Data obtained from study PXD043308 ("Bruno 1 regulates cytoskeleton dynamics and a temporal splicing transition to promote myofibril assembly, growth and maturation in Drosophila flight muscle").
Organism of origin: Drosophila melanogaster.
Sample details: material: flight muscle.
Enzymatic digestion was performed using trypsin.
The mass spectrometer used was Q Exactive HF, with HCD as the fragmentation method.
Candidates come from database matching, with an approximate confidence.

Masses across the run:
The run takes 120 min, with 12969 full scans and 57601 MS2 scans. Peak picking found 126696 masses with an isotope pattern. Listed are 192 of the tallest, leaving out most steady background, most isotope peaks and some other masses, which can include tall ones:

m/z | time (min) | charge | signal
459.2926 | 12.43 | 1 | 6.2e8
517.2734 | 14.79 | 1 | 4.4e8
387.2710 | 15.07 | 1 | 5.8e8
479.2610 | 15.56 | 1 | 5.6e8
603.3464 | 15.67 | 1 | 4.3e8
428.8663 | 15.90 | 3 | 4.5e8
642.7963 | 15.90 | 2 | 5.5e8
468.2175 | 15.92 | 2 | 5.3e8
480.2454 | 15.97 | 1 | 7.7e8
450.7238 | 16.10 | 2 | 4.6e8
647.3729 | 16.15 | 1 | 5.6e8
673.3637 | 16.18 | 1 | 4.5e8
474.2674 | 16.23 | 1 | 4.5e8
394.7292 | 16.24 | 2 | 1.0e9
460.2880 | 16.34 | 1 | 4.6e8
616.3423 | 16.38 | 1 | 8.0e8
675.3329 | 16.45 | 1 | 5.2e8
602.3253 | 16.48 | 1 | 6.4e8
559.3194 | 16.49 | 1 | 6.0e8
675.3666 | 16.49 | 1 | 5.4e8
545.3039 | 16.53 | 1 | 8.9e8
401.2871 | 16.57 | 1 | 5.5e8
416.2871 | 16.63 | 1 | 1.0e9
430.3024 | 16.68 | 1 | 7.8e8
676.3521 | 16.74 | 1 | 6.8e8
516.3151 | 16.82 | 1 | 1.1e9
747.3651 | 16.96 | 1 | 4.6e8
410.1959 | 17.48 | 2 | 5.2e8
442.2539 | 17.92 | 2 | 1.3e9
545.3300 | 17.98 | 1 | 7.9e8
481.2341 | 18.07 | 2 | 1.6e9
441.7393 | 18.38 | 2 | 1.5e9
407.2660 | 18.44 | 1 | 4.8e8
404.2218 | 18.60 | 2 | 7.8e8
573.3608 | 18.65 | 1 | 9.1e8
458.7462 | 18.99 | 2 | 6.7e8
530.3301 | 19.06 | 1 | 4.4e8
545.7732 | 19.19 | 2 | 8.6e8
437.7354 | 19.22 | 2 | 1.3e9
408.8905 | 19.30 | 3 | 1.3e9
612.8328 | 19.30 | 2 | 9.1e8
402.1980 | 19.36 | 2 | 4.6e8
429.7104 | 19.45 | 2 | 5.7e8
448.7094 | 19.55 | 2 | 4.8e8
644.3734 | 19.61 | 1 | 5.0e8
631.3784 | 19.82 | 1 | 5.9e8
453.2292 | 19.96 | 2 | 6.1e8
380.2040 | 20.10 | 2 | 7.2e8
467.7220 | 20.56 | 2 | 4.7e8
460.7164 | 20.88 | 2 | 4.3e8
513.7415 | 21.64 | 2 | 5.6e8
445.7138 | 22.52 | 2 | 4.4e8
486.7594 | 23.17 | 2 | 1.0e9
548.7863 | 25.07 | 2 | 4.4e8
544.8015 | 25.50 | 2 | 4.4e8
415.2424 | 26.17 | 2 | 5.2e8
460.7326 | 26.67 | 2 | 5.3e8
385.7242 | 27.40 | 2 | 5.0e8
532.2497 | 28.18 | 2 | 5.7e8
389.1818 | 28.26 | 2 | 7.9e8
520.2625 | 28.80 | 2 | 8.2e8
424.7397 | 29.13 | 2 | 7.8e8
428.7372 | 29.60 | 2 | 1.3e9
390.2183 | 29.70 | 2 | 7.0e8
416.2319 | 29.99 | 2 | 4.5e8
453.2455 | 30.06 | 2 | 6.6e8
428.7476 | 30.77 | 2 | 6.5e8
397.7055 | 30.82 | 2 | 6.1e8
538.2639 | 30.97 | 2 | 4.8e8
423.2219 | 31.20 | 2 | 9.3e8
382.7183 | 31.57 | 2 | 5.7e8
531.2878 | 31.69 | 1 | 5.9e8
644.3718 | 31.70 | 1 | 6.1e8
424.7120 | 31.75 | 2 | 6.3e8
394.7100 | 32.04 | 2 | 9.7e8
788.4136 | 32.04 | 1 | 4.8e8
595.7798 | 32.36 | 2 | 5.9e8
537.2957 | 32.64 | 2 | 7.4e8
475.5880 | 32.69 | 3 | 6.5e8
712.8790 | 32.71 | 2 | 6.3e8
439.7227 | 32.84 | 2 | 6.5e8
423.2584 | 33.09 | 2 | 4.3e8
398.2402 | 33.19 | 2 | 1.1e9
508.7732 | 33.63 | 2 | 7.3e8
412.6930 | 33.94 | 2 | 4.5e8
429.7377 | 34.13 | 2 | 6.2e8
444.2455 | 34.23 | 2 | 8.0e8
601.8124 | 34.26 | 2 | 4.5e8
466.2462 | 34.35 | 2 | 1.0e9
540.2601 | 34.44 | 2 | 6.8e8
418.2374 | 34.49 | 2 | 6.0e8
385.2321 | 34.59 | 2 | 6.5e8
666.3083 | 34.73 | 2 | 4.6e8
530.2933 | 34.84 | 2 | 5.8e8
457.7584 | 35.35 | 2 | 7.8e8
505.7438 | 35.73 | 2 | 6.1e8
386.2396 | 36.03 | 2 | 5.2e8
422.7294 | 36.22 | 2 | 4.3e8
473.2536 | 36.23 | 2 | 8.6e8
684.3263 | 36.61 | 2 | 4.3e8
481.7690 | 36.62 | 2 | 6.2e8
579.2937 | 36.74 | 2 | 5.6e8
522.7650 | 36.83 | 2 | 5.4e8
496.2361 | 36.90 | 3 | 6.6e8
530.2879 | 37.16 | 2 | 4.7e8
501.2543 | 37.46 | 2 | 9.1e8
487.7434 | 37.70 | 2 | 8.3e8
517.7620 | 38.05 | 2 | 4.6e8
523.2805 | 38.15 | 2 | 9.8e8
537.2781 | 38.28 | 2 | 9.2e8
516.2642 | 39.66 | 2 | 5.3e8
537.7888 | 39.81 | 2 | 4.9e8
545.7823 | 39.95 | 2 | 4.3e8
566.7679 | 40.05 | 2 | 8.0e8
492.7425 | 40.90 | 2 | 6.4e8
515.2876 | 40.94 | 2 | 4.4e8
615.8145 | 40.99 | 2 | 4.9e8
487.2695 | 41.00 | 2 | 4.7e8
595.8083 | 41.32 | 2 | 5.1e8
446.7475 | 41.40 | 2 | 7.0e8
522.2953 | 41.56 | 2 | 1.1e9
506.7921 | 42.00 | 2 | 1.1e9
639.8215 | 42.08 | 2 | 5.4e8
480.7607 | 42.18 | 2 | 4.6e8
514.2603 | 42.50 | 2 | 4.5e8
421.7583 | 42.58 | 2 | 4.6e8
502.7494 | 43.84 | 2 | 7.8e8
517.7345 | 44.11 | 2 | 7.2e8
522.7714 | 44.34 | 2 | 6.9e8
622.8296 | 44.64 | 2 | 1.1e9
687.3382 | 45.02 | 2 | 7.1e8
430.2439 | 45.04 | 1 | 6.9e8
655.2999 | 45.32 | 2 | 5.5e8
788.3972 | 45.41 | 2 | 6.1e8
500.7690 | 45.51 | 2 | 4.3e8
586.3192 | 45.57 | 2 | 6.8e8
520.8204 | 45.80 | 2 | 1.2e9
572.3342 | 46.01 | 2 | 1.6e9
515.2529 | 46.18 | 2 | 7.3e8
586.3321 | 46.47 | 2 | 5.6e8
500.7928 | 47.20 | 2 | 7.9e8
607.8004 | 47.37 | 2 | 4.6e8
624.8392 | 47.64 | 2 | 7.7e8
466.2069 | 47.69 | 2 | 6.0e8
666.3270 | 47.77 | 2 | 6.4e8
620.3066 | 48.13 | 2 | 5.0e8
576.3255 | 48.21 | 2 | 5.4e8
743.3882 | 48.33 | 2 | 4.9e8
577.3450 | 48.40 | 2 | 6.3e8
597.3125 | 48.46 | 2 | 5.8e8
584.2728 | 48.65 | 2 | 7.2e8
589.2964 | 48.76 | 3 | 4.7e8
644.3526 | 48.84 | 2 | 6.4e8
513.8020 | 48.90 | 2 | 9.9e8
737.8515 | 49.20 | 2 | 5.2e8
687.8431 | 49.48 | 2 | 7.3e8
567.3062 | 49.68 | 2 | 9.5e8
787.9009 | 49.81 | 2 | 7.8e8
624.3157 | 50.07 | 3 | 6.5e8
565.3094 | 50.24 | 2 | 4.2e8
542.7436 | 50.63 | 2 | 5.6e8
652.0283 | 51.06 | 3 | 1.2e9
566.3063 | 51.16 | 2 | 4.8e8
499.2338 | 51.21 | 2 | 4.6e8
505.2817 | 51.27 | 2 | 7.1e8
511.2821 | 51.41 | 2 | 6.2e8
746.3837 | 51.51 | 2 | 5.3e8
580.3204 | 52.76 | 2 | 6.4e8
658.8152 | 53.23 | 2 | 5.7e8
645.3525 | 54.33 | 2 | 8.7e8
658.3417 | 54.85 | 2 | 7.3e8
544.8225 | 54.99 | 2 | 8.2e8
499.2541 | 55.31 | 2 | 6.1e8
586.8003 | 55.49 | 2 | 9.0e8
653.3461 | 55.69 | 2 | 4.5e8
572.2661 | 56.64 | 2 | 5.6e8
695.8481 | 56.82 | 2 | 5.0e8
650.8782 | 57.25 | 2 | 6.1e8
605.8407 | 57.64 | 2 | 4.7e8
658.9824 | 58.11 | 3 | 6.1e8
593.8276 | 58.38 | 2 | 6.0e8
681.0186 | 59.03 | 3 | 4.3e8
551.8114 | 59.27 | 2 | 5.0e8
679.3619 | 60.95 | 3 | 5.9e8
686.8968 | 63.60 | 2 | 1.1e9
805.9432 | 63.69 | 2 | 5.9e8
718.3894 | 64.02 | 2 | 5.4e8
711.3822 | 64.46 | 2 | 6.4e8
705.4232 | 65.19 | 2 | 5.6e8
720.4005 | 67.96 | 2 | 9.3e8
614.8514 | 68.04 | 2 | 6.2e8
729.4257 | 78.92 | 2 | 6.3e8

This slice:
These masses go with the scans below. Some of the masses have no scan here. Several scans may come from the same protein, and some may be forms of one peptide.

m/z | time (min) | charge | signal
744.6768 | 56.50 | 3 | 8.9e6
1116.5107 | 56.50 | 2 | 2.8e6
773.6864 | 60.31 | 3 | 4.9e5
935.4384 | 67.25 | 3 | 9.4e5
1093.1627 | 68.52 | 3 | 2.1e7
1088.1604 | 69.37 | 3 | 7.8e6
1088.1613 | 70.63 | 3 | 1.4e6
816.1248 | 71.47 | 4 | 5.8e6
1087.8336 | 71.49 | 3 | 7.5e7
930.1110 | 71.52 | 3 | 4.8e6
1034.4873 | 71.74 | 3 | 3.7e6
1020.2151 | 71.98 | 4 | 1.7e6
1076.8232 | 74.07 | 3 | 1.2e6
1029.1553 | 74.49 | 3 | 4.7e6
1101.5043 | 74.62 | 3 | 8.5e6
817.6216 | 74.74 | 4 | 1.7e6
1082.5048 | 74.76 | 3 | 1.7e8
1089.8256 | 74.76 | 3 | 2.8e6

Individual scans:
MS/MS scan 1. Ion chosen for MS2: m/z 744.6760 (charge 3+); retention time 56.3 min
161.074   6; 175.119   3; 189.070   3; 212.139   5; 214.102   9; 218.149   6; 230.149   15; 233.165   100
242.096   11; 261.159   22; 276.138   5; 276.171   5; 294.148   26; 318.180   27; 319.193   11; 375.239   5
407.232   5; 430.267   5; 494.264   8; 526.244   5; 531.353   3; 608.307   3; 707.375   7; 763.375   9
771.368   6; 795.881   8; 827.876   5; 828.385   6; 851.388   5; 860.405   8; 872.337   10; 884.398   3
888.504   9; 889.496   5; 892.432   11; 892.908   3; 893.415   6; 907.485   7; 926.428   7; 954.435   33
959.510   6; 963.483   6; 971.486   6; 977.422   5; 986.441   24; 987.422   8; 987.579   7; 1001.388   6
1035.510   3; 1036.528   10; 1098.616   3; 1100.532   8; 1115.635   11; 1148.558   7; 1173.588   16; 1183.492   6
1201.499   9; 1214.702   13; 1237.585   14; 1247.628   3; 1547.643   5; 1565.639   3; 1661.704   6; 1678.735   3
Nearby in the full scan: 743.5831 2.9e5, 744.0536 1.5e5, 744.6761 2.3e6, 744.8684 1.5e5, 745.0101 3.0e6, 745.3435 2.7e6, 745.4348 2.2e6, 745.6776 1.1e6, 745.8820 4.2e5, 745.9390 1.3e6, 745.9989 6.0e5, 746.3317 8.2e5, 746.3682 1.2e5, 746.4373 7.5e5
Marked peaks: internal GM-CO (161.074), internal GM (189.070), y2-CH4SO (230.149), a2 (233.165), b2 (261.159), y2-H2O (276.138), y2 (294.148), b3 (318.180), y3 (407.232), y4-CH4SO (430.267), y4 (494.264), y5 (608.307), y6-CH4SO (707.375), y6 (771.368), y14-CH4SO++ (795.881), y14++ (827.876), y14++ 13C (828.385), y8-CH4SO (907.485), y17-CH4SO++ (954.435), y8 (971.486), b9-H2O (977.422), y17++ (986.441), y9-CH4SO (1036.528), y9 (1100.532), y10-CH4SO (1173.588), y10 (1237.585)
Likeliest peptide: FLGMESC(cam)GIHETVYNSIM(ox)K (99%)

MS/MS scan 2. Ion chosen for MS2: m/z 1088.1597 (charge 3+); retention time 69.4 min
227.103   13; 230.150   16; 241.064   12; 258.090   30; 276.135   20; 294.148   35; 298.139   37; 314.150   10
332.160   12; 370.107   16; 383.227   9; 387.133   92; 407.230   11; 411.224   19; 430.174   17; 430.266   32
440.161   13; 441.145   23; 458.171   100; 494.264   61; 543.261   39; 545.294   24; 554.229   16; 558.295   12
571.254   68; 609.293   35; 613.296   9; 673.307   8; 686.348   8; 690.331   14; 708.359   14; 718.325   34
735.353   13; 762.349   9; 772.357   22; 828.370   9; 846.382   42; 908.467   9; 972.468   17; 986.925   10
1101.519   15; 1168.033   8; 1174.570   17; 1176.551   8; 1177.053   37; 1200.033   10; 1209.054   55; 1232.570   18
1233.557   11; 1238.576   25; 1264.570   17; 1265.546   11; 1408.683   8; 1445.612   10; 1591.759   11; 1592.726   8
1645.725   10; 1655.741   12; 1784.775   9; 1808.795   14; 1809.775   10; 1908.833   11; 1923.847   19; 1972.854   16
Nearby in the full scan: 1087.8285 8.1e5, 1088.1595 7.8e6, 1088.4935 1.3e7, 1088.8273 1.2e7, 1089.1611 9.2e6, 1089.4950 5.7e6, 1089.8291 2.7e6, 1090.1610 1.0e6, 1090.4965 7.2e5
Relative to scan 1, the neutral mass is about 1030.45 Da heavier. Recurring here: that scan's y2, y3 and y4.
Marked peaks: internal PE (227.103), y2-CH4SO (230.150), b2 (258.090), y2-H2O (276.135), y2 (294.148), internal PEA (298.139), internal PSF-H2O (314.150), internal PSF (332.160), b3 (387.133), y3 (407.230), internal PEAL (411.224), a4 (430.174), y4-CH4SO (430.266), b4-H2O (440.161), b4 (458.171), y4 (494.264), a5 (543.261), y5-CH4SO (545.294), internal PEALF (558.295), b5 (571.254), y5 (609.293), internal PEALFQ (686.348), a6 (690.331), y6-CH4SO (708.359), b6 (718.325), y6 (772.357), y14++ (828.370), b7 (846.382), y8-CH4SO (908.467), y8 (972.468), y17++ (986.925), y9 (1101.519), y10-CH4SO (1174.570), y21-CH4SO++ (1177.053), y21-H2O++ (1200.033), y21++ (1209.054), y10 (1238.576), y22-NH3++ (1264.570), y12 (1408.683), y14 (1655.741), y15 (1784.775), y17 (1972.854)
Likeliest peptide: C(cam)PEALFQPSFLGMESC(cam)GIHETVYN(deam)SIM(ox)K (99%)

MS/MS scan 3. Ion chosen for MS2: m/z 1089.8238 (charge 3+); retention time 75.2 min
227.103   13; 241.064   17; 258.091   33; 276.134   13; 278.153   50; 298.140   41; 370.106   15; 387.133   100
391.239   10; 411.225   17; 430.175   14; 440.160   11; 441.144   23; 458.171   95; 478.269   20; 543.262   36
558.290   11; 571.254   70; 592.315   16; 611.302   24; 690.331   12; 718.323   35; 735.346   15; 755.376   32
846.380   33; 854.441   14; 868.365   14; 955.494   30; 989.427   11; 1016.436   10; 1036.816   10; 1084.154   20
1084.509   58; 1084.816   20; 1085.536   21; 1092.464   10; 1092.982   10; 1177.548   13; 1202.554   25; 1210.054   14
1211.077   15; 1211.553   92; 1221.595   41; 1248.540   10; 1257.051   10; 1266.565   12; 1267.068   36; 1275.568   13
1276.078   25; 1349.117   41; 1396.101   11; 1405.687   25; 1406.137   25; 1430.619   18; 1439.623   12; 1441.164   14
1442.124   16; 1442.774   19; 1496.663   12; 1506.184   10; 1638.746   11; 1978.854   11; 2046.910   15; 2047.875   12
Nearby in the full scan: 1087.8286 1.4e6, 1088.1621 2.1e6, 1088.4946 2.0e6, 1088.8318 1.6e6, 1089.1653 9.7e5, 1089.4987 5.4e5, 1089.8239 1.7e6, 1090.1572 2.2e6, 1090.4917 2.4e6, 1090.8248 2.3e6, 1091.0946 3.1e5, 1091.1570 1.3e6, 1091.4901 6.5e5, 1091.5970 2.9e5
Against scan 2, this peptide measures about 4.99 Da heavier. The peaks in common include that scan's b2, b3, b4, b5, b6 and b7. Shifted by that mass, divided by the ion's charge: scan 2's y17++ to 989.427, y21++ to 1211.553.
Marked peaks: internal PE (227.103), b2 (258.091), internal FQ (276.134), y2 (278.153), internal PEA (298.140), internal ME(na)S (370.106), b3 (387.133), y3 (391.239), internal PEAL (411.225), a4 (430.175), b4-H2O (440.160), b4 (458.171), y4 (478.269), a5 (543.262), internal PEALF (558.290), b5 (571.254), y5 (592.315), y10++ (611.302), a6 (690.331), b6 (718.323), y6 (755.376), b7 (846.380), y7 (854.441), y8 (955.494), y17++ (989.427), p-NH3+++ (1084.154), b19++ (1092.464), b10 (1177.548), y21-H2O++ (1202.554), y21++ (1211.553), y10 (1221.595), b22-NH3++ (1248.540), b22++ (1257.051), y22-H2O++ (1266.565), y22-NH3++ (1267.068), y22++ (1275.568), y22++ 13C (1276.078), y23++ (1349.117), b25-NH3++ (1430.619), y25++ (1441.164), y14 (1638.746)
Likeliest peptide: C(cam)PEALFQPSFLGMESC(cam)GIHETVYNSIMK + a sodium ion in place of a proton (+21.982 Da) (site open) (90%)

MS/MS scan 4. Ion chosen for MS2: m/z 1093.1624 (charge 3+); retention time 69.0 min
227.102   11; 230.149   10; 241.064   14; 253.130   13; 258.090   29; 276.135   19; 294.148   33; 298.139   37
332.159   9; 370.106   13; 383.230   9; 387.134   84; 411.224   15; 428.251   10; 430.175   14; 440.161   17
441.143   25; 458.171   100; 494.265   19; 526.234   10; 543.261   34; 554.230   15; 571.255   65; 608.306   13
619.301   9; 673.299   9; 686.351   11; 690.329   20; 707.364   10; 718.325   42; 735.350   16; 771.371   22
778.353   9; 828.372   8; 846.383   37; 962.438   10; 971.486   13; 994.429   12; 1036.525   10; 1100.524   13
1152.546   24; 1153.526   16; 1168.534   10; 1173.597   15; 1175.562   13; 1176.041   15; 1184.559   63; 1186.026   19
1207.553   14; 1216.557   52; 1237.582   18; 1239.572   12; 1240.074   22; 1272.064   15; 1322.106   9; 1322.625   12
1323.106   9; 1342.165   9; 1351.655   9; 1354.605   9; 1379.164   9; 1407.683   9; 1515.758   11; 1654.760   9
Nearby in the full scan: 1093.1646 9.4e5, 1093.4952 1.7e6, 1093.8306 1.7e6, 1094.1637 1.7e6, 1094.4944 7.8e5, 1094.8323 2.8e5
Relative to scan 2, this peptide measures about 15.01 Da heavier. The peaks in common include that scan's b2, b3, b4, b5, b6, b7, y2 and y4. Moved by the same mass, divided by the ion's charge: scan 2's y17++ to 994.429, y21++ to 1216.557.
Marked peaks: internal PE (227.102), y2-CH4SO (230.149), b2 (258.090), y2-H2O (276.135), y2 (294.148), internal PEA (298.139), internal PSF (332.159), b3 (387.134), internal PEAL (411.224), a4 (430.175), b4-H2O (440.161), b4 (458.171), y4 (494.265), a5 (543.261), b5 (571.255), y5 (608.306), y10++ (619.301), internal PEALFQ (686.351), a6 (690.329), b6 (718.325), y6 (771.371), b7-H2O (828.372), b7 (846.383), y17-CH4SO++ (962.438), y8 (971.486), y17++ (994.429), y9-CH4SO (1036.525), y9 (1100.524), y10-CH4SO (1173.597), y21-CH4SO++ (1184.559), y21-H2O++ (1207.553), y21++ (1216.557), y10 (1237.582), y22-NH3++ (1272.064), y12 (1407.683), y14 (1654.760)
Likeliest peptide: C(cam)PEALFQPSFLGM(ox)ESC(cam)GIHETVYNSIM(ox)K (99%)

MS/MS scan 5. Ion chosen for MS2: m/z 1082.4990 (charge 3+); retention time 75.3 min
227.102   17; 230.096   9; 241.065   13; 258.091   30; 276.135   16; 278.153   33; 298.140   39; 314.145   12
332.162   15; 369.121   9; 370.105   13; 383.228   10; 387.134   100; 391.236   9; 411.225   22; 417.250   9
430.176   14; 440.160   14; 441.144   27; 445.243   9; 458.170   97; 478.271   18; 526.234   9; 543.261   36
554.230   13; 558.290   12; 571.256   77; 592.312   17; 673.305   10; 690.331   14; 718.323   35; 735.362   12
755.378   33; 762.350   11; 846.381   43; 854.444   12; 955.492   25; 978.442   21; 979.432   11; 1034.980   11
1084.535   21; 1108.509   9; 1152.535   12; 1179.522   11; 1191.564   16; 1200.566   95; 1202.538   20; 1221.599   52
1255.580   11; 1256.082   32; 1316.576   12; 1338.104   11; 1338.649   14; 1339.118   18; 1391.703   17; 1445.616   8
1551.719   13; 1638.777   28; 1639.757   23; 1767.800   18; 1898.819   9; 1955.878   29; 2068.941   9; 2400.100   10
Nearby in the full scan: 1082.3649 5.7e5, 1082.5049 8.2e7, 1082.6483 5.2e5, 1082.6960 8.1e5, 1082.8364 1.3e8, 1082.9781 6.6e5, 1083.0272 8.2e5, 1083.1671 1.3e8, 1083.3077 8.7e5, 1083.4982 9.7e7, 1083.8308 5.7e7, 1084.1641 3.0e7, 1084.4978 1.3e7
Against scan 3, this peptide measures about 21.97 Da lighter. Recurring here: that scan's y3, y4, y5, y6, y7, y8, y10 and y14. Moved by the same mass, divided by the ion's charge: that scan's y17++ to 978.442, y21++ to 1200.566, y23++ to 1338.104.
Marked peaks: internal PE (227.102), a2 (230.096), b2 (258.091), internal FQ (276.135), y2 (278.153), internal PEA (298.140), internal PSF (332.162), b3-H2O (369.121), b3 (387.134), y3 (391.236), internal PEAL (411.225), a4 (430.176), b4-H2O (440.160), internal PSFL (445.243), b4 (458.170), y4 (478.271), a5 (543.261), internal PEALF (558.290), b5 (571.256), y5 (592.312), a6 (690.331), b6 (718.323), y6 (755.378), b7 (846.381), y7 (854.444), y8 (955.492), y17++ (978.442), y18++ (1034.980), y9 (1084.535), y19++ (1108.509), y21-H2O++ (1191.564), y21++ (1200.566), y10 (1221.599), y22-H2O++ (1255.580), y22-NH3++ (1256.082), y23++ (1338.104), y12 (1391.703), y13 (1551.719), y14 (1638.777), y15 (1767.800), y16 (1898.819), y17 (1955.878), y18 (2068.941), y21 (2400.100)
Likeliest peptide: C(cam)PEALFQPSFLGMESC(cam)GIHETVYNSIMK (99%)

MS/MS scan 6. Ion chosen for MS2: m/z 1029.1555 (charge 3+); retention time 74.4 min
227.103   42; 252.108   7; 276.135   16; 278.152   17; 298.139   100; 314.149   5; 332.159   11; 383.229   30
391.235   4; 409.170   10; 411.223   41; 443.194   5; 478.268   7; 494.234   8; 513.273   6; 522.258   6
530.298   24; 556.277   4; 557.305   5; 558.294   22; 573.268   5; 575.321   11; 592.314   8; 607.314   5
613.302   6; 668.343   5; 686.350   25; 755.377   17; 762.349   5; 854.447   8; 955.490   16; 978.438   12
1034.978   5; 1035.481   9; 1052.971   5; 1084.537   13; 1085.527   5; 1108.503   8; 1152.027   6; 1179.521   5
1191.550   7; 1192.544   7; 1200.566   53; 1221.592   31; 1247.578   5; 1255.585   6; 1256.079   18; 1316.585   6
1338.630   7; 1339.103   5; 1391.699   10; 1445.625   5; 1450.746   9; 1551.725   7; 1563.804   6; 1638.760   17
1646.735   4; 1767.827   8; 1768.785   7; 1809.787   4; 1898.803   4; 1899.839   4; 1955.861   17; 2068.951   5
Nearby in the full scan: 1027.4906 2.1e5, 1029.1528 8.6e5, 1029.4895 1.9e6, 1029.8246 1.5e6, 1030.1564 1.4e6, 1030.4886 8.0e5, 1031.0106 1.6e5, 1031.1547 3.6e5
Relative to scan 5, this peptide measures about 160.03 Da lighter. The peaks in common include scan 5's y13, y14, y17, y17++, y18, y18++, y19++ and y21++. Shifted by that mass: that scan's b3 to 227.103 (b2 here), b4 to 298.139 (b3 here), b5 to 411.223 (b4 here), b6 to 558.294 (b5 here), b7 to 686.350 (b6 here).
Marked peaks: b2 (227.103), internal FQ (276.135), y2 (278.152), b3 (298.139), internal PSF-H2O (314.149), internal PSF (332.159), a4 (383.229), y3 (391.235), b4 (411.223), y4 (478.268), a5 (530.298), b5 (558.294), y5 (592.314), b6-H2O (668.343), b6 (686.350), y6 (755.377), y7 (854.447), y8 (955.490), y17++ (978.438), y18++ (1034.978), y18++ 13C (1035.481), y9 (1084.537), y19++ (1108.503), y20++ (1152.027), y21-H2O++ (1191.550), y21++ (1200.566), y10 (1221.592), b22++ (1247.578), y22-H2O++ (1255.585), y22-NH3++ (1256.079), b24-H2O++ (1339.103), y12 (1391.699), y13 (1551.725), y14 (1638.760), y17 (1955.861), y18 (2068.951)
Likeliest peptide: PEALFQPSFLGMESC(cam)GIHETVYNSIMK (99%)

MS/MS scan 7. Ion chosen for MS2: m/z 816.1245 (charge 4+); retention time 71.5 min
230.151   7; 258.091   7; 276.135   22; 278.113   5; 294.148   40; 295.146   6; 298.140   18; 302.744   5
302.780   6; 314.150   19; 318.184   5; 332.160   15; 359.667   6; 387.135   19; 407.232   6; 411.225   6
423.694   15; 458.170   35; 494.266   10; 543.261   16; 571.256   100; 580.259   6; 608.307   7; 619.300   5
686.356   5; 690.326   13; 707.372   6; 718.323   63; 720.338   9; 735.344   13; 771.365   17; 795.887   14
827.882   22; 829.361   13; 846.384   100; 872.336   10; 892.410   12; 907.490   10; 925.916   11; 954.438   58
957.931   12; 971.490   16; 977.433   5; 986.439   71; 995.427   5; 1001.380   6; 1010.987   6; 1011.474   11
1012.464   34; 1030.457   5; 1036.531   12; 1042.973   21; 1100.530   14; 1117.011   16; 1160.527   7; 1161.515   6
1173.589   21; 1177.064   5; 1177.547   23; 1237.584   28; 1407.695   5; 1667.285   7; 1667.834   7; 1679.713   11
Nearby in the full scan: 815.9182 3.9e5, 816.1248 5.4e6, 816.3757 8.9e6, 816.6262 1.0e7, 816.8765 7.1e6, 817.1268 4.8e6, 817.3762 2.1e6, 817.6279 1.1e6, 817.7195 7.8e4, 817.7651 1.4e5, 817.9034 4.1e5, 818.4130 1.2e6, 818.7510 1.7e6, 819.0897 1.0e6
Compared with scan 4, the neutral mass is about 16.00 Da lighter. The peaks in common include scan 4's y4, y5, y6, y8, y9, y10, y10++ and y12. Moved by the same mass, divided by the ion's charge: scan 4's y17++ to 986.439.
Marked peaks: y2-CH4SO (230.151), b2 (258.091), internal FQ (276.135), internal YN (278.113), y2 (294.148), internal PEA (298.140), internal PSF-H2O (314.150), internal FLG (318.184), internal PSF (332.160), b3 (387.135), y3 (407.232), internal PEAL (411.225), b4 (458.170), y4 (494.266), a5 (543.261), b5 (571.256), y5 (608.307), y10++ (619.300), internal PEALFQ (686.356), a6 (690.326), y6-CH4SO (707.372), b6 (718.323), y6 (771.365), y14-CH4SO++ (795.887), y14++ (827.882), b7-NH3 (829.361), b7 (846.384), y15++ (892.410), y8-CH4SO (907.490), y17-CH4SO++ (954.438), y16++ (957.931), y8 (971.490), y17-H2O++ (977.433), y17++ (986.439), b9-H2O (1012.464), b9 (1030.457), y9-CH4SO (1036.531), y18++ (1042.973), y9 (1100.530), b10-NH3 (1160.527), y10-CH4SO (1173.589), b10 (1177.547), y10 (1237.584), y12 (1407.695)
Likeliest peptide: C(cam)PEALFQPSFLGMESC(cam)GIHETVYNSIM(ox)K (98%)

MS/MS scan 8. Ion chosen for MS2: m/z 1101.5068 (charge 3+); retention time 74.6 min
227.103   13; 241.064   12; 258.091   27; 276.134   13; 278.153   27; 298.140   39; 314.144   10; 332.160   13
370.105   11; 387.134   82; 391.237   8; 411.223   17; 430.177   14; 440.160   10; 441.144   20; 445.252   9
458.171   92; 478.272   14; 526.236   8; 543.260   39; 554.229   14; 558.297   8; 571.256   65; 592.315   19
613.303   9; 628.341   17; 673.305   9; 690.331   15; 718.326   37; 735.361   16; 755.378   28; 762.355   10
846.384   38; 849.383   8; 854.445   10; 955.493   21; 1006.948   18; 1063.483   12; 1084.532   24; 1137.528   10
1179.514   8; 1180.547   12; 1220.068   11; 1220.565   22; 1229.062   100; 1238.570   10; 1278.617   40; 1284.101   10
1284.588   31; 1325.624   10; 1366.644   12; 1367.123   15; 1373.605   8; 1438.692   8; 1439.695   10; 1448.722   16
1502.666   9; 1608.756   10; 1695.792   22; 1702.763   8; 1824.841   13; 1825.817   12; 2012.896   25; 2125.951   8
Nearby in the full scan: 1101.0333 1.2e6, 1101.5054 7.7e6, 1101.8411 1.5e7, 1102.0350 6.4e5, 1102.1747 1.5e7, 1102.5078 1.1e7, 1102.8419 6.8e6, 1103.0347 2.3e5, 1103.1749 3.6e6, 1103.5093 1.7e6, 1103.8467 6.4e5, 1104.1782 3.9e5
Relative to scan 5, the neutral mass is about 57.02 Da heavier. The peaks in common include scan 5's y2, y3, y4, y5, y6, y7, y8 and y9. Moved by the same mass: scan 5's y10 to 1278.617, y12 to 1448.722, y13 to 1608.756, y14 to 1695.792, y15 to 1824.841.
Marked peaks: internal PE (227.103), b2 (258.091), internal FQ (276.134), y2 (278.153), internal PEA (298.140), internal PSF (332.160), b3 (387.134), y3 (391.237), internal PEAL (411.223), a4 (430.177), b4-H2O (440.160), b4 (458.171), y4 (478.272), a5 (543.260), internal PEALF (558.297), b5 (571.256), y5 (592.315), a6 (690.331), b6 (718.326), y6 (755.378), b7 (846.384), y7 (854.445), y8 (955.493), y17++ (1006.948), y18++ (1063.483), y9 (1084.532), y20++ (1180.547), y21-H2O++ (1220.068), y21-NH3++ (1220.565), y21++ (1229.062), y10 (1278.617), y22-H2O++ (1284.101), y22-NH3++ (1284.588), y23++ (1366.644), y12 (1448.722), y13 (1608.756), y14 (1695.792), y15 (1824.841), y17 (2012.896), y18 (2125.951)
Likeliest peptide: C(cam)PEALFQPSFLGMESC(cam)GIH(cam)ETVYNSIMK (90%)

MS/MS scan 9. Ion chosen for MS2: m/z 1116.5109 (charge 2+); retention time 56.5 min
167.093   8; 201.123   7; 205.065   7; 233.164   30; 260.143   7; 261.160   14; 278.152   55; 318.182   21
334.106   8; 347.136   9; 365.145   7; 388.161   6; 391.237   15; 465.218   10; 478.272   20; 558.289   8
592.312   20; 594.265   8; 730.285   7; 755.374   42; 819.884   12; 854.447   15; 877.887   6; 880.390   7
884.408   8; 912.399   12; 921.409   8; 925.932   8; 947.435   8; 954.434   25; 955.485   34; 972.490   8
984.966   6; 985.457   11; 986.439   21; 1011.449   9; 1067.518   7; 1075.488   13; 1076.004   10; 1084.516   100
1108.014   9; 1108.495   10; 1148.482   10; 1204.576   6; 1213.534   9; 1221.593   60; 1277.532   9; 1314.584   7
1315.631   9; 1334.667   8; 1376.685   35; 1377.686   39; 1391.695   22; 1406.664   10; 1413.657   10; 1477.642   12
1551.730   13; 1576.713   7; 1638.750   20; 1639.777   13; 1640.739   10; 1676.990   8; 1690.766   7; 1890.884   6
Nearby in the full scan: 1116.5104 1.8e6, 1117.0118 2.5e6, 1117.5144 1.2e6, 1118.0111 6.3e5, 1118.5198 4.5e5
Same neutral mass as scan 1, at another charge and at about the same time. A modification may sit on another residue here, which would move the fragments between the two sites. The peaks in common include scan 1's b2, b3 and y17++.
Marked peaks: internal TV (201.123), internal GM(ox) (205.065), a2 (233.164), y2-H2O (260.143), b2 (261.160), y2 (278.152), b3 (318.182), internal GM(ox)E (334.106), internal YNS-H2O (347.136), internal YNS (365.145), y3 (391.237), b4 (465.218), y4 (478.272), y5 (592.312), b5 (594.265), y6 (755.374), y14++ (819.884), y7 (854.447), b15++ (877.887), y15++ (884.408), b16-H2O++ (912.399), b16++ (921.409), b9-CH4SO (947.435), y17-CH4SO++ (954.434), y8 (955.485), y17++ (986.439), y9-NH3 (1067.518), y9 (1084.516), p-NH3++ (1108.014), b10 (1148.482), y10-NH3 (1204.576), b11-CH4SO (1213.534), y10 (1221.593), b11 (1277.532), b12-CH4SO (1314.584), y11 (1334.667), y12 (1391.695), b13 (1477.642), y13 (1551.730), b14-CH4SO (1576.713), y14 (1638.750), b14 (1640.739)
Likeliest peptide: FLGM(ox)ESC(cam)GIHETVYNSIMK (99%)

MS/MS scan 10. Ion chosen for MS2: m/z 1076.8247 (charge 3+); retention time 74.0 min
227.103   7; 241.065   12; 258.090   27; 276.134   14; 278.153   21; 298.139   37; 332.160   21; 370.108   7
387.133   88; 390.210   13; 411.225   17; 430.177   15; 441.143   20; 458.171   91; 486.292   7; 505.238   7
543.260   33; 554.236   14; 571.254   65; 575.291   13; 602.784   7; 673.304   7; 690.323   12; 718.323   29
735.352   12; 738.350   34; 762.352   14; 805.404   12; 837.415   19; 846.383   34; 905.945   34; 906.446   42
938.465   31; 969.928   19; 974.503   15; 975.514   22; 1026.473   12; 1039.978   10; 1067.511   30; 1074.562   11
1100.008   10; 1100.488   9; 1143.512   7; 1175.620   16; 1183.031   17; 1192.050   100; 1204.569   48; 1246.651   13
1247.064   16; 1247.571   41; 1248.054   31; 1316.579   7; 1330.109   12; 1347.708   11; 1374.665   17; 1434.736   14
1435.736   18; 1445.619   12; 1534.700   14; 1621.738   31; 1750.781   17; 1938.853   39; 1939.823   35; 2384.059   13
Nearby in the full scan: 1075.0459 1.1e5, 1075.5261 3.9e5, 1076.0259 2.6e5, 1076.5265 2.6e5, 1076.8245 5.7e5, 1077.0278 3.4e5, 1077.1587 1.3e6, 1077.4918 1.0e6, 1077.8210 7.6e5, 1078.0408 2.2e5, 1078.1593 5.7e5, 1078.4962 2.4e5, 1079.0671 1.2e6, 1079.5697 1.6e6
Compared with scan 5, the neutral mass is about 17.02 Da lighter. Recurring here: that scan's b2, b3, b4, b5, b6, b7 and y2. Moved by the same mass: that scan's y5 to 575.291, y6 to 738.350, y7 to 837.415, y8 to 938.465, y9 to 1067.511.
Marked peaks: internal PE (227.103), b2 (258.090), internal FQ (276.134), y2 (278.153), internal PEA (298.139), internal PSF (332.160), b3 (387.133), internal PEAL (411.225), a4 (430.177), b4 (458.171), a5 (543.260), b5 (571.254), y5 (575.291), y10++ (602.784), b6 (718.323), y6 (738.350), y7 (837.415), b7 (846.383), y8 (938.465), y17++ (969.928), y18++ (1026.473), y9 (1067.511), y19++ (1100.008), y20++ (1143.512), y21-H2O++ (1183.031), y21++ (1192.050), y10 (1204.569), y22-H2O++ (1247.064), y22-NH3++ (1247.571), y12 (1374.665), y13 (1534.700), y14 (1621.738), y15 (1750.781), y17 (1938.853)
Likeliest peptide: C(cam)PEALFQPSFLGMESC(cam)GIHETVYN(-nh3)SIMK (70%); or something unlisted (30%)

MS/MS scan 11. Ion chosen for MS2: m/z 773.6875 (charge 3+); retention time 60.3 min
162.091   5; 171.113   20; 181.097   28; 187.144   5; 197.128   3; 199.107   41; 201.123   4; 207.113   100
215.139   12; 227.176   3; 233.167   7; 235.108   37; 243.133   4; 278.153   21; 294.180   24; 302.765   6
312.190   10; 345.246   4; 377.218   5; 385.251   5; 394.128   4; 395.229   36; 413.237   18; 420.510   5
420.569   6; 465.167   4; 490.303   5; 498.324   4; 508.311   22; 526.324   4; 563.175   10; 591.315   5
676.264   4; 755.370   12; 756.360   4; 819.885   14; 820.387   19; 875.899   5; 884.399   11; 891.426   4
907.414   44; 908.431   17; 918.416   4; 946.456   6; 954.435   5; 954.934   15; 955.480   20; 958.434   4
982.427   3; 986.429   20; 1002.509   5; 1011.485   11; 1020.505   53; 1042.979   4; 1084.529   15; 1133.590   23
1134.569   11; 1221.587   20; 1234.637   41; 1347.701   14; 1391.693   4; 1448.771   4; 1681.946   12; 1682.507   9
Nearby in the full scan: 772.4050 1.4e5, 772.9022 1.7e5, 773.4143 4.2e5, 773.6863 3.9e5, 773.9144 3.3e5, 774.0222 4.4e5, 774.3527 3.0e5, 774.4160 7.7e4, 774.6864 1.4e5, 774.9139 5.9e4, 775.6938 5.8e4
Relative to scan 9, the neutral mass is about 87.03 Da heavier. The peaks in common include scan 9's y6, y8, y9, y10, y12, y14++, y15++ and y17++.
Marked peaks: a2 (207.113), b2 (235.108), y2 (278.153), y6 (755.370), y14++ (819.885), y14++ 13C (820.387), y15-NH3++ (875.899), y15++ (884.399), y17-CH4SO++ (954.435), y8 (955.480), y17++ (986.429), y18++ (1042.979), y9 (1084.529), y10 (1221.587), y12 (1391.693)
Likeliest peptide: SFLGM(ox)ESC(cam)GIHETVYNSIMK (99%)

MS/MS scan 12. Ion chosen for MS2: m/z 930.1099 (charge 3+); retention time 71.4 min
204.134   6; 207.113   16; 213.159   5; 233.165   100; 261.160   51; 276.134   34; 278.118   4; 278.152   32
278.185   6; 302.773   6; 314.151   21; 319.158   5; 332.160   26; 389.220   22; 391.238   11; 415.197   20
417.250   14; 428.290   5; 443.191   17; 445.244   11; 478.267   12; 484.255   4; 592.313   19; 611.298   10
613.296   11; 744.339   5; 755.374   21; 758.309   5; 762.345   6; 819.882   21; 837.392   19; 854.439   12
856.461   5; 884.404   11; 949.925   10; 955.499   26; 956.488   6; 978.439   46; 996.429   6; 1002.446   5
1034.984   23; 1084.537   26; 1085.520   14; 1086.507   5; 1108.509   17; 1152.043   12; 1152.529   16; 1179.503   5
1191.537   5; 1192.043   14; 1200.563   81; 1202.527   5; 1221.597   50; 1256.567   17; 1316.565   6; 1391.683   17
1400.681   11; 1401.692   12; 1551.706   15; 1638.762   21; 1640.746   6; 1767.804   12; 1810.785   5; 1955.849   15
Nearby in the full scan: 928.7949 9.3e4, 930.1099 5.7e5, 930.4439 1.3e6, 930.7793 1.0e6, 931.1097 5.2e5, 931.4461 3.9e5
Against scan 6, the neutral mass is about 297.14 Da lighter. Recurring here: that scan's y13, y14, y17, y17++, y18++, y19++, y20++ and y21++. Shifted by that mass: that scan's b5 to 261.160 (b2 here), b6 to 389.220 (b3 here).
Marked peaks: a2 (233.165), b2 (261.160), internal FQ (276.134), y2 (278.152), internal PSF-H2O (314.151), internal PSF (332.160), b3 (389.220), y3 (391.238), internal PSFL (445.244), y4 (478.267), y5 (592.313), y10++ (611.298), y6 (755.374), y14++ (819.882), y7 (854.439), y15++ (884.404), y16++ (949.925), y8 (955.499), y17++ (978.439), y18++ (1034.984), y9 (1084.537), y19++ (1108.509), y20++ (1152.043), y21-H2O++ (1191.537), y21-NH3++ (1192.043), y21++ (1200.563), y10 (1221.597), y12 (1391.683), y13 (1551.706), y14 (1638.762), y15 (1767.804), y17 (1955.849)
Likeliest peptide: LFQPSFLGMESC(cam)GIHETVYNSIMK (99%)

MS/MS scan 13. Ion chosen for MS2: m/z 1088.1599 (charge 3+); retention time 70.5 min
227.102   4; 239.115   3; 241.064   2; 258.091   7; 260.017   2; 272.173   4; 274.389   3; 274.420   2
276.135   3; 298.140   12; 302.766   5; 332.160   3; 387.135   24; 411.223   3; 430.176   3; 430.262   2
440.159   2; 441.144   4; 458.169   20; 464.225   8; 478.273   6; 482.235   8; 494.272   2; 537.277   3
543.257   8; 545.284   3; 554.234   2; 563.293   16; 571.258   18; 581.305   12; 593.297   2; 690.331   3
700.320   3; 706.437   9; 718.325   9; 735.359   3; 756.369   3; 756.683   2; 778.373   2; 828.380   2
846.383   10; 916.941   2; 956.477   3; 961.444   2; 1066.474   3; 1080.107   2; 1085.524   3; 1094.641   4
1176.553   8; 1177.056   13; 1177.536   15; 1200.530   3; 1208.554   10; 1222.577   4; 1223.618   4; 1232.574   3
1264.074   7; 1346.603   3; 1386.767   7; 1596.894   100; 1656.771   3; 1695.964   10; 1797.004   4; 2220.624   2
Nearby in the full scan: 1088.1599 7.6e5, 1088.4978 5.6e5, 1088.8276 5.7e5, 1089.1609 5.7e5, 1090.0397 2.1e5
Same precursor as scan 2. A modification may sit on another residue here, which would move the fragments between the two sites. The peaks in common include scan 2's b2, b3, b4, b5, b6 and b7.
Marked peaks: b2 (258.091), internal PEA (298.140), internal PSF (332.160), b3 (387.135), internal PEAL (411.223), a4 (430.176), b4-H2O (440.159), b4 (458.169), y4 (478.273), y9++ (543.257), b5 (571.258), y5 (593.297), a6 (690.331), b6-H2O (700.320), b6 (718.325), y6 (756.369), b7-H2O (828.380), b7 (846.383), y8 (956.477), y9 (1085.524), b10 (1177.536), y21-NH3++ (1200.530), y10 (1222.577), y22-H2O++ (1264.074), y23++ (1346.603)
Likeliest peptide: C(cam)PEALFQPSFLGM(ox)ESC(cam)GIHETVYN(deam)SIMK (90%)

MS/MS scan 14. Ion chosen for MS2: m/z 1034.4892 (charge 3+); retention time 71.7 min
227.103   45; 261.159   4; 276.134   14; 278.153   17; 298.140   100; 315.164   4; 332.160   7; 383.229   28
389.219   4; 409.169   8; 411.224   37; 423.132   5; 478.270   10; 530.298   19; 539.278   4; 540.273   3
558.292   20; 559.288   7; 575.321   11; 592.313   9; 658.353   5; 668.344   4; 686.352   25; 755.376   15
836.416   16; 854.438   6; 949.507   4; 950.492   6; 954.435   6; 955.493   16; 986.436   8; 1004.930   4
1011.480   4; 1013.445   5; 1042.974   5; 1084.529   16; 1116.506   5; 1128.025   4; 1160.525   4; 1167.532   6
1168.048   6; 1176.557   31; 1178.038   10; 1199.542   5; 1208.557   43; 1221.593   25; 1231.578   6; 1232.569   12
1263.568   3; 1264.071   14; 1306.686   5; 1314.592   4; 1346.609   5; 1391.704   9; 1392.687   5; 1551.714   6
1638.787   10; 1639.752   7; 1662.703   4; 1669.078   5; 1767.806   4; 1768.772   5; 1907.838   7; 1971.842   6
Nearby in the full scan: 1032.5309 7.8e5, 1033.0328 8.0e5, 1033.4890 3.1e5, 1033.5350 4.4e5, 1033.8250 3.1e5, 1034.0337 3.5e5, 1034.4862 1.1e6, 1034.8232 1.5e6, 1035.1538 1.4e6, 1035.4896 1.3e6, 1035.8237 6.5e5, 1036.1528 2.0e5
Compared with scan 6, this peptide measures about 16.00 Da heavier. Recurring here: scan 6's y5, y6, y7, y8, y9, y10, y12 and y13. Shifted by that mass, divided by the ion's charge: scan 6's y17 to 1971.842, y17++ to 986.436, y18++ to 1042.974, y19++ to 1116.506, y21++ to 1208.557.
Marked peaks: b2 (227.103), internal LF (261.159), internal FQ (276.134), y2 (278.153), b3 (298.140), internal NSI (315.164), internal PSF (332.160), a4 (383.229), internal LFQ (389.219), b4 (411.224), y4 (478.270), a5 (530.298), b5 (558.292), y5 (592.313), a6 (658.353), b6-H2O (668.344), b6 (686.352), y6 (755.376), y7 (854.438), y17-CH4SO++ (954.435), y8 (955.493), y17++ (986.436), y18++ (1042.974), y9 (1084.529), y19++ (1116.506), y21-CH4SO++ (1176.557), y21-H2O++ (1199.542), y21++ (1208.557), y10 (1221.593), y22-H2O++ (1263.568), y22-NH3++ (1264.071), y12 (1391.704), y13 (1551.714), y17 (1971.842)
Likeliest peptide: PEALFQPSFLGM(ox)ESC(cam)GIHETVYNSIMK (99%)

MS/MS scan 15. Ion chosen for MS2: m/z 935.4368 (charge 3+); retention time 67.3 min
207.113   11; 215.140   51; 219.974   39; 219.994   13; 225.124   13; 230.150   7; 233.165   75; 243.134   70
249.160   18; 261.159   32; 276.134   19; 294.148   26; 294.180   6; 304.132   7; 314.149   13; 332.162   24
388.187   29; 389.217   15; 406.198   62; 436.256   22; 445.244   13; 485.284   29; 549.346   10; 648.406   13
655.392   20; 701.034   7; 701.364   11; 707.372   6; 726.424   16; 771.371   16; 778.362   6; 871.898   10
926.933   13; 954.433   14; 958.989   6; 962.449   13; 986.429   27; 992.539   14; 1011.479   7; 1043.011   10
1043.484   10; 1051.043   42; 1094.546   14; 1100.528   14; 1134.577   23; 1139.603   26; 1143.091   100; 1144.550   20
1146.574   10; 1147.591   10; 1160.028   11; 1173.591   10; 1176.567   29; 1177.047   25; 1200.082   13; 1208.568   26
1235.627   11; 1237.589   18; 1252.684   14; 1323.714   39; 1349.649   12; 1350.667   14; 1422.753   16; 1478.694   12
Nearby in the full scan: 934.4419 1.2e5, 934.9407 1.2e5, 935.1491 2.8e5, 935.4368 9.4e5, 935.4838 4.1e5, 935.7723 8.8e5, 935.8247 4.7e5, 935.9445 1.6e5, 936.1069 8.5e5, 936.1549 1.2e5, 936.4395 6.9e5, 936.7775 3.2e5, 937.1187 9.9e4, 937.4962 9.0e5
Relative to scan 12, the neutral mass is about 15.98 Da heavier. The peaks in common include scan 12's b2 and b3. Shifted by that mass, divided by the ion's charge: that scan's y6 to 771.371, y9 to 1100.528, y17++ to 986.429, y20++ to 1160.028.
Marked peaks: y2-CH4SO (230.150), a2 (233.165), b2 (261.159), y2 (294.148), internal PSF-H2O (314.149), internal PSF (332.162), b3 (389.217), internal PSFL (445.244), y6-CH4SO (707.372), y6 (771.371), y17-CH4SO++ (954.433), y17++ (986.429), y9 (1100.528), y20++ (1160.028), y10-CH4SO (1173.591), b11 (1237.589), y11 (1350.667)
Likeliest peptide: LFQPSFLGMESC(cam)GIHETVYNSIM(ox)K (90%)

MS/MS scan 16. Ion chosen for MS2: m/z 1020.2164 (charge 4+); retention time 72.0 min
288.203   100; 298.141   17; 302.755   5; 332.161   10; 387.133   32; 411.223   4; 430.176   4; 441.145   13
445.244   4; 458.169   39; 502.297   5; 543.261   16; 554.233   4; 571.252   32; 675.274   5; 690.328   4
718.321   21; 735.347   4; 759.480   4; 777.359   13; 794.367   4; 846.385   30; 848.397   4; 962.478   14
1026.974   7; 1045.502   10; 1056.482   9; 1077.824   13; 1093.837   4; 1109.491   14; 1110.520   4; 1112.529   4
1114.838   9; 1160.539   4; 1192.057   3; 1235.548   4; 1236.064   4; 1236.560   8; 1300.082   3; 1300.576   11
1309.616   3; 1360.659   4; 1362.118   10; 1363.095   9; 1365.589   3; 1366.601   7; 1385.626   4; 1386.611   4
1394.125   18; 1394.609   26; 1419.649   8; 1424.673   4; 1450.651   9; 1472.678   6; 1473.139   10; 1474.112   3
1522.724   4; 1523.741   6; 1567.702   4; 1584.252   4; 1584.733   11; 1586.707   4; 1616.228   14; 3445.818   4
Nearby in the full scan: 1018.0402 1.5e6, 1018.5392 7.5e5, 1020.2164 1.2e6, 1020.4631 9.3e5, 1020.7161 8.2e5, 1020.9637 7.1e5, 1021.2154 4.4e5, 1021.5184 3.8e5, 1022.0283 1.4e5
Marked peaks: y2 (288.203), internal PEA (298.141), internal PSF (332.161), b3 (387.133), internal PEAL (411.223), a4 (430.176), internal PSFL (445.244), b4 (458.169), y4 (502.297), a5 (543.261), b5 (571.252), a6 (690.328), b6 (718.321), y6 (777.359), y12++ (794.367), b7 (846.385), y18++ (1112.529), y20++ (1236.064), y20++ 13C (1236.560), y21++ (1300.576), y11-CH4SO (1360.659), y23-H2O++ (1385.626), y23++ (1394.609), y11 (1424.673)
Likeliest peptide: C(cam)PEALFQPSFLGMESC(cam)GIHETVYNSIM(ox)K(cm)C(cam)DVDIR (35%); or something unlisted (65%)

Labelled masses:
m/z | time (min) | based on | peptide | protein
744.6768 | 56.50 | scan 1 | FLGMESC(cam)GIHETVYNSIM(ox)K | Act88F (or a close relative)
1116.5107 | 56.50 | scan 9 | FLGM(ox)ESC(cam)GIHETVYNSIMK | Act88F (or a close relative)
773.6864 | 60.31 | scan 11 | SFLGM(ox)ESC(cam)GIHETVYNSIMK | Act88F (or a close relative)
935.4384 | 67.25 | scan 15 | LFQPSFLGMESC(cam)GIHETVYNSIM(ox)K | Act88F (or a close relative)
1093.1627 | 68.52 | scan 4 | C(cam)PEALFQPSFLGM(ox)ESC(cam)GIHETVYNSIM(ox)K | Act88F
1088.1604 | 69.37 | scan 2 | C(cam)PEALFQPSFLGMESC(cam)GIHETVYN(deam)SIM(ox)K | Act88F
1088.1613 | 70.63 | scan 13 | C(cam)PEALFQPSFLGM(ox)ESC(cam)GIHETVYN(deam)SIMK | Act88F
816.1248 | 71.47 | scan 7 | C(cam)PEALFQPSFLGMESC(cam)GIHETVYNSIM(ox)K | Act88F
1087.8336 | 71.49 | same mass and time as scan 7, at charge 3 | C(cam)PEALFQPSFLGMESC(cam)GIHETVYNSIM(ox)K | Act88F
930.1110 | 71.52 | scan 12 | LFQPSFLGMESC(cam)GIHETVYNSIMK | Act88F (or a close relative)
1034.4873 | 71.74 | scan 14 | PEALFQPSFLGM(ox)ESC(cam)GIHETVYNSIMK | Act88F
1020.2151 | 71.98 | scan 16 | C(cam)PEALFQPSFLGMESC(cam)GIHETVYNSIM(ox)K(cm)C(cam)DVDIR (only a guess) | Act88F, if the peptide is right
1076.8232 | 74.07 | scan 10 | C(cam)PEALFQPSFLGMESC(cam)GIHETVYN(-nh3)SIMK (uncertain) | Act88F, if the peptide is right
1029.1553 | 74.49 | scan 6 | PEALFQPSFLGMESC(cam)GIHETVYNSIMK | Act88F
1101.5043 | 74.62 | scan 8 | C(cam)PEALFQPSFLGMESC(cam)GIH(cam)ETVYNSIMK | Act88F
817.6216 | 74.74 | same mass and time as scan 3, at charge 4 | C(cam)PEALFQPSFLGMESC(cam)GIHETVYNSIMK + a sodium ion in place of a proton (+21.982 Da) (site open) | Act88F
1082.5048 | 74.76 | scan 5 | C(cam)PEALFQPSFLGMESC(cam)GIHETVYNSIMK | Act88F
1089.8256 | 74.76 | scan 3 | C(cam)PEALFQPSFLGMESC(cam)GIHETVYNSIMK, carrying a sodium ion in place of a proton (+21.982 Da) at an undetermined site | Act88F

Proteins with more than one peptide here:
- Scans 1, 2, 3, 4, 5, 6, 7, 8, 9, 11, 12, 13, 14 and 15: 5 peptides of Actin, indirect flight muscle (Act88F, P83967). These scans cover residues 258-285 of its 376 residues. 3 of the peptides could also come from a close relative. Scans 10 and 16 may belong here too.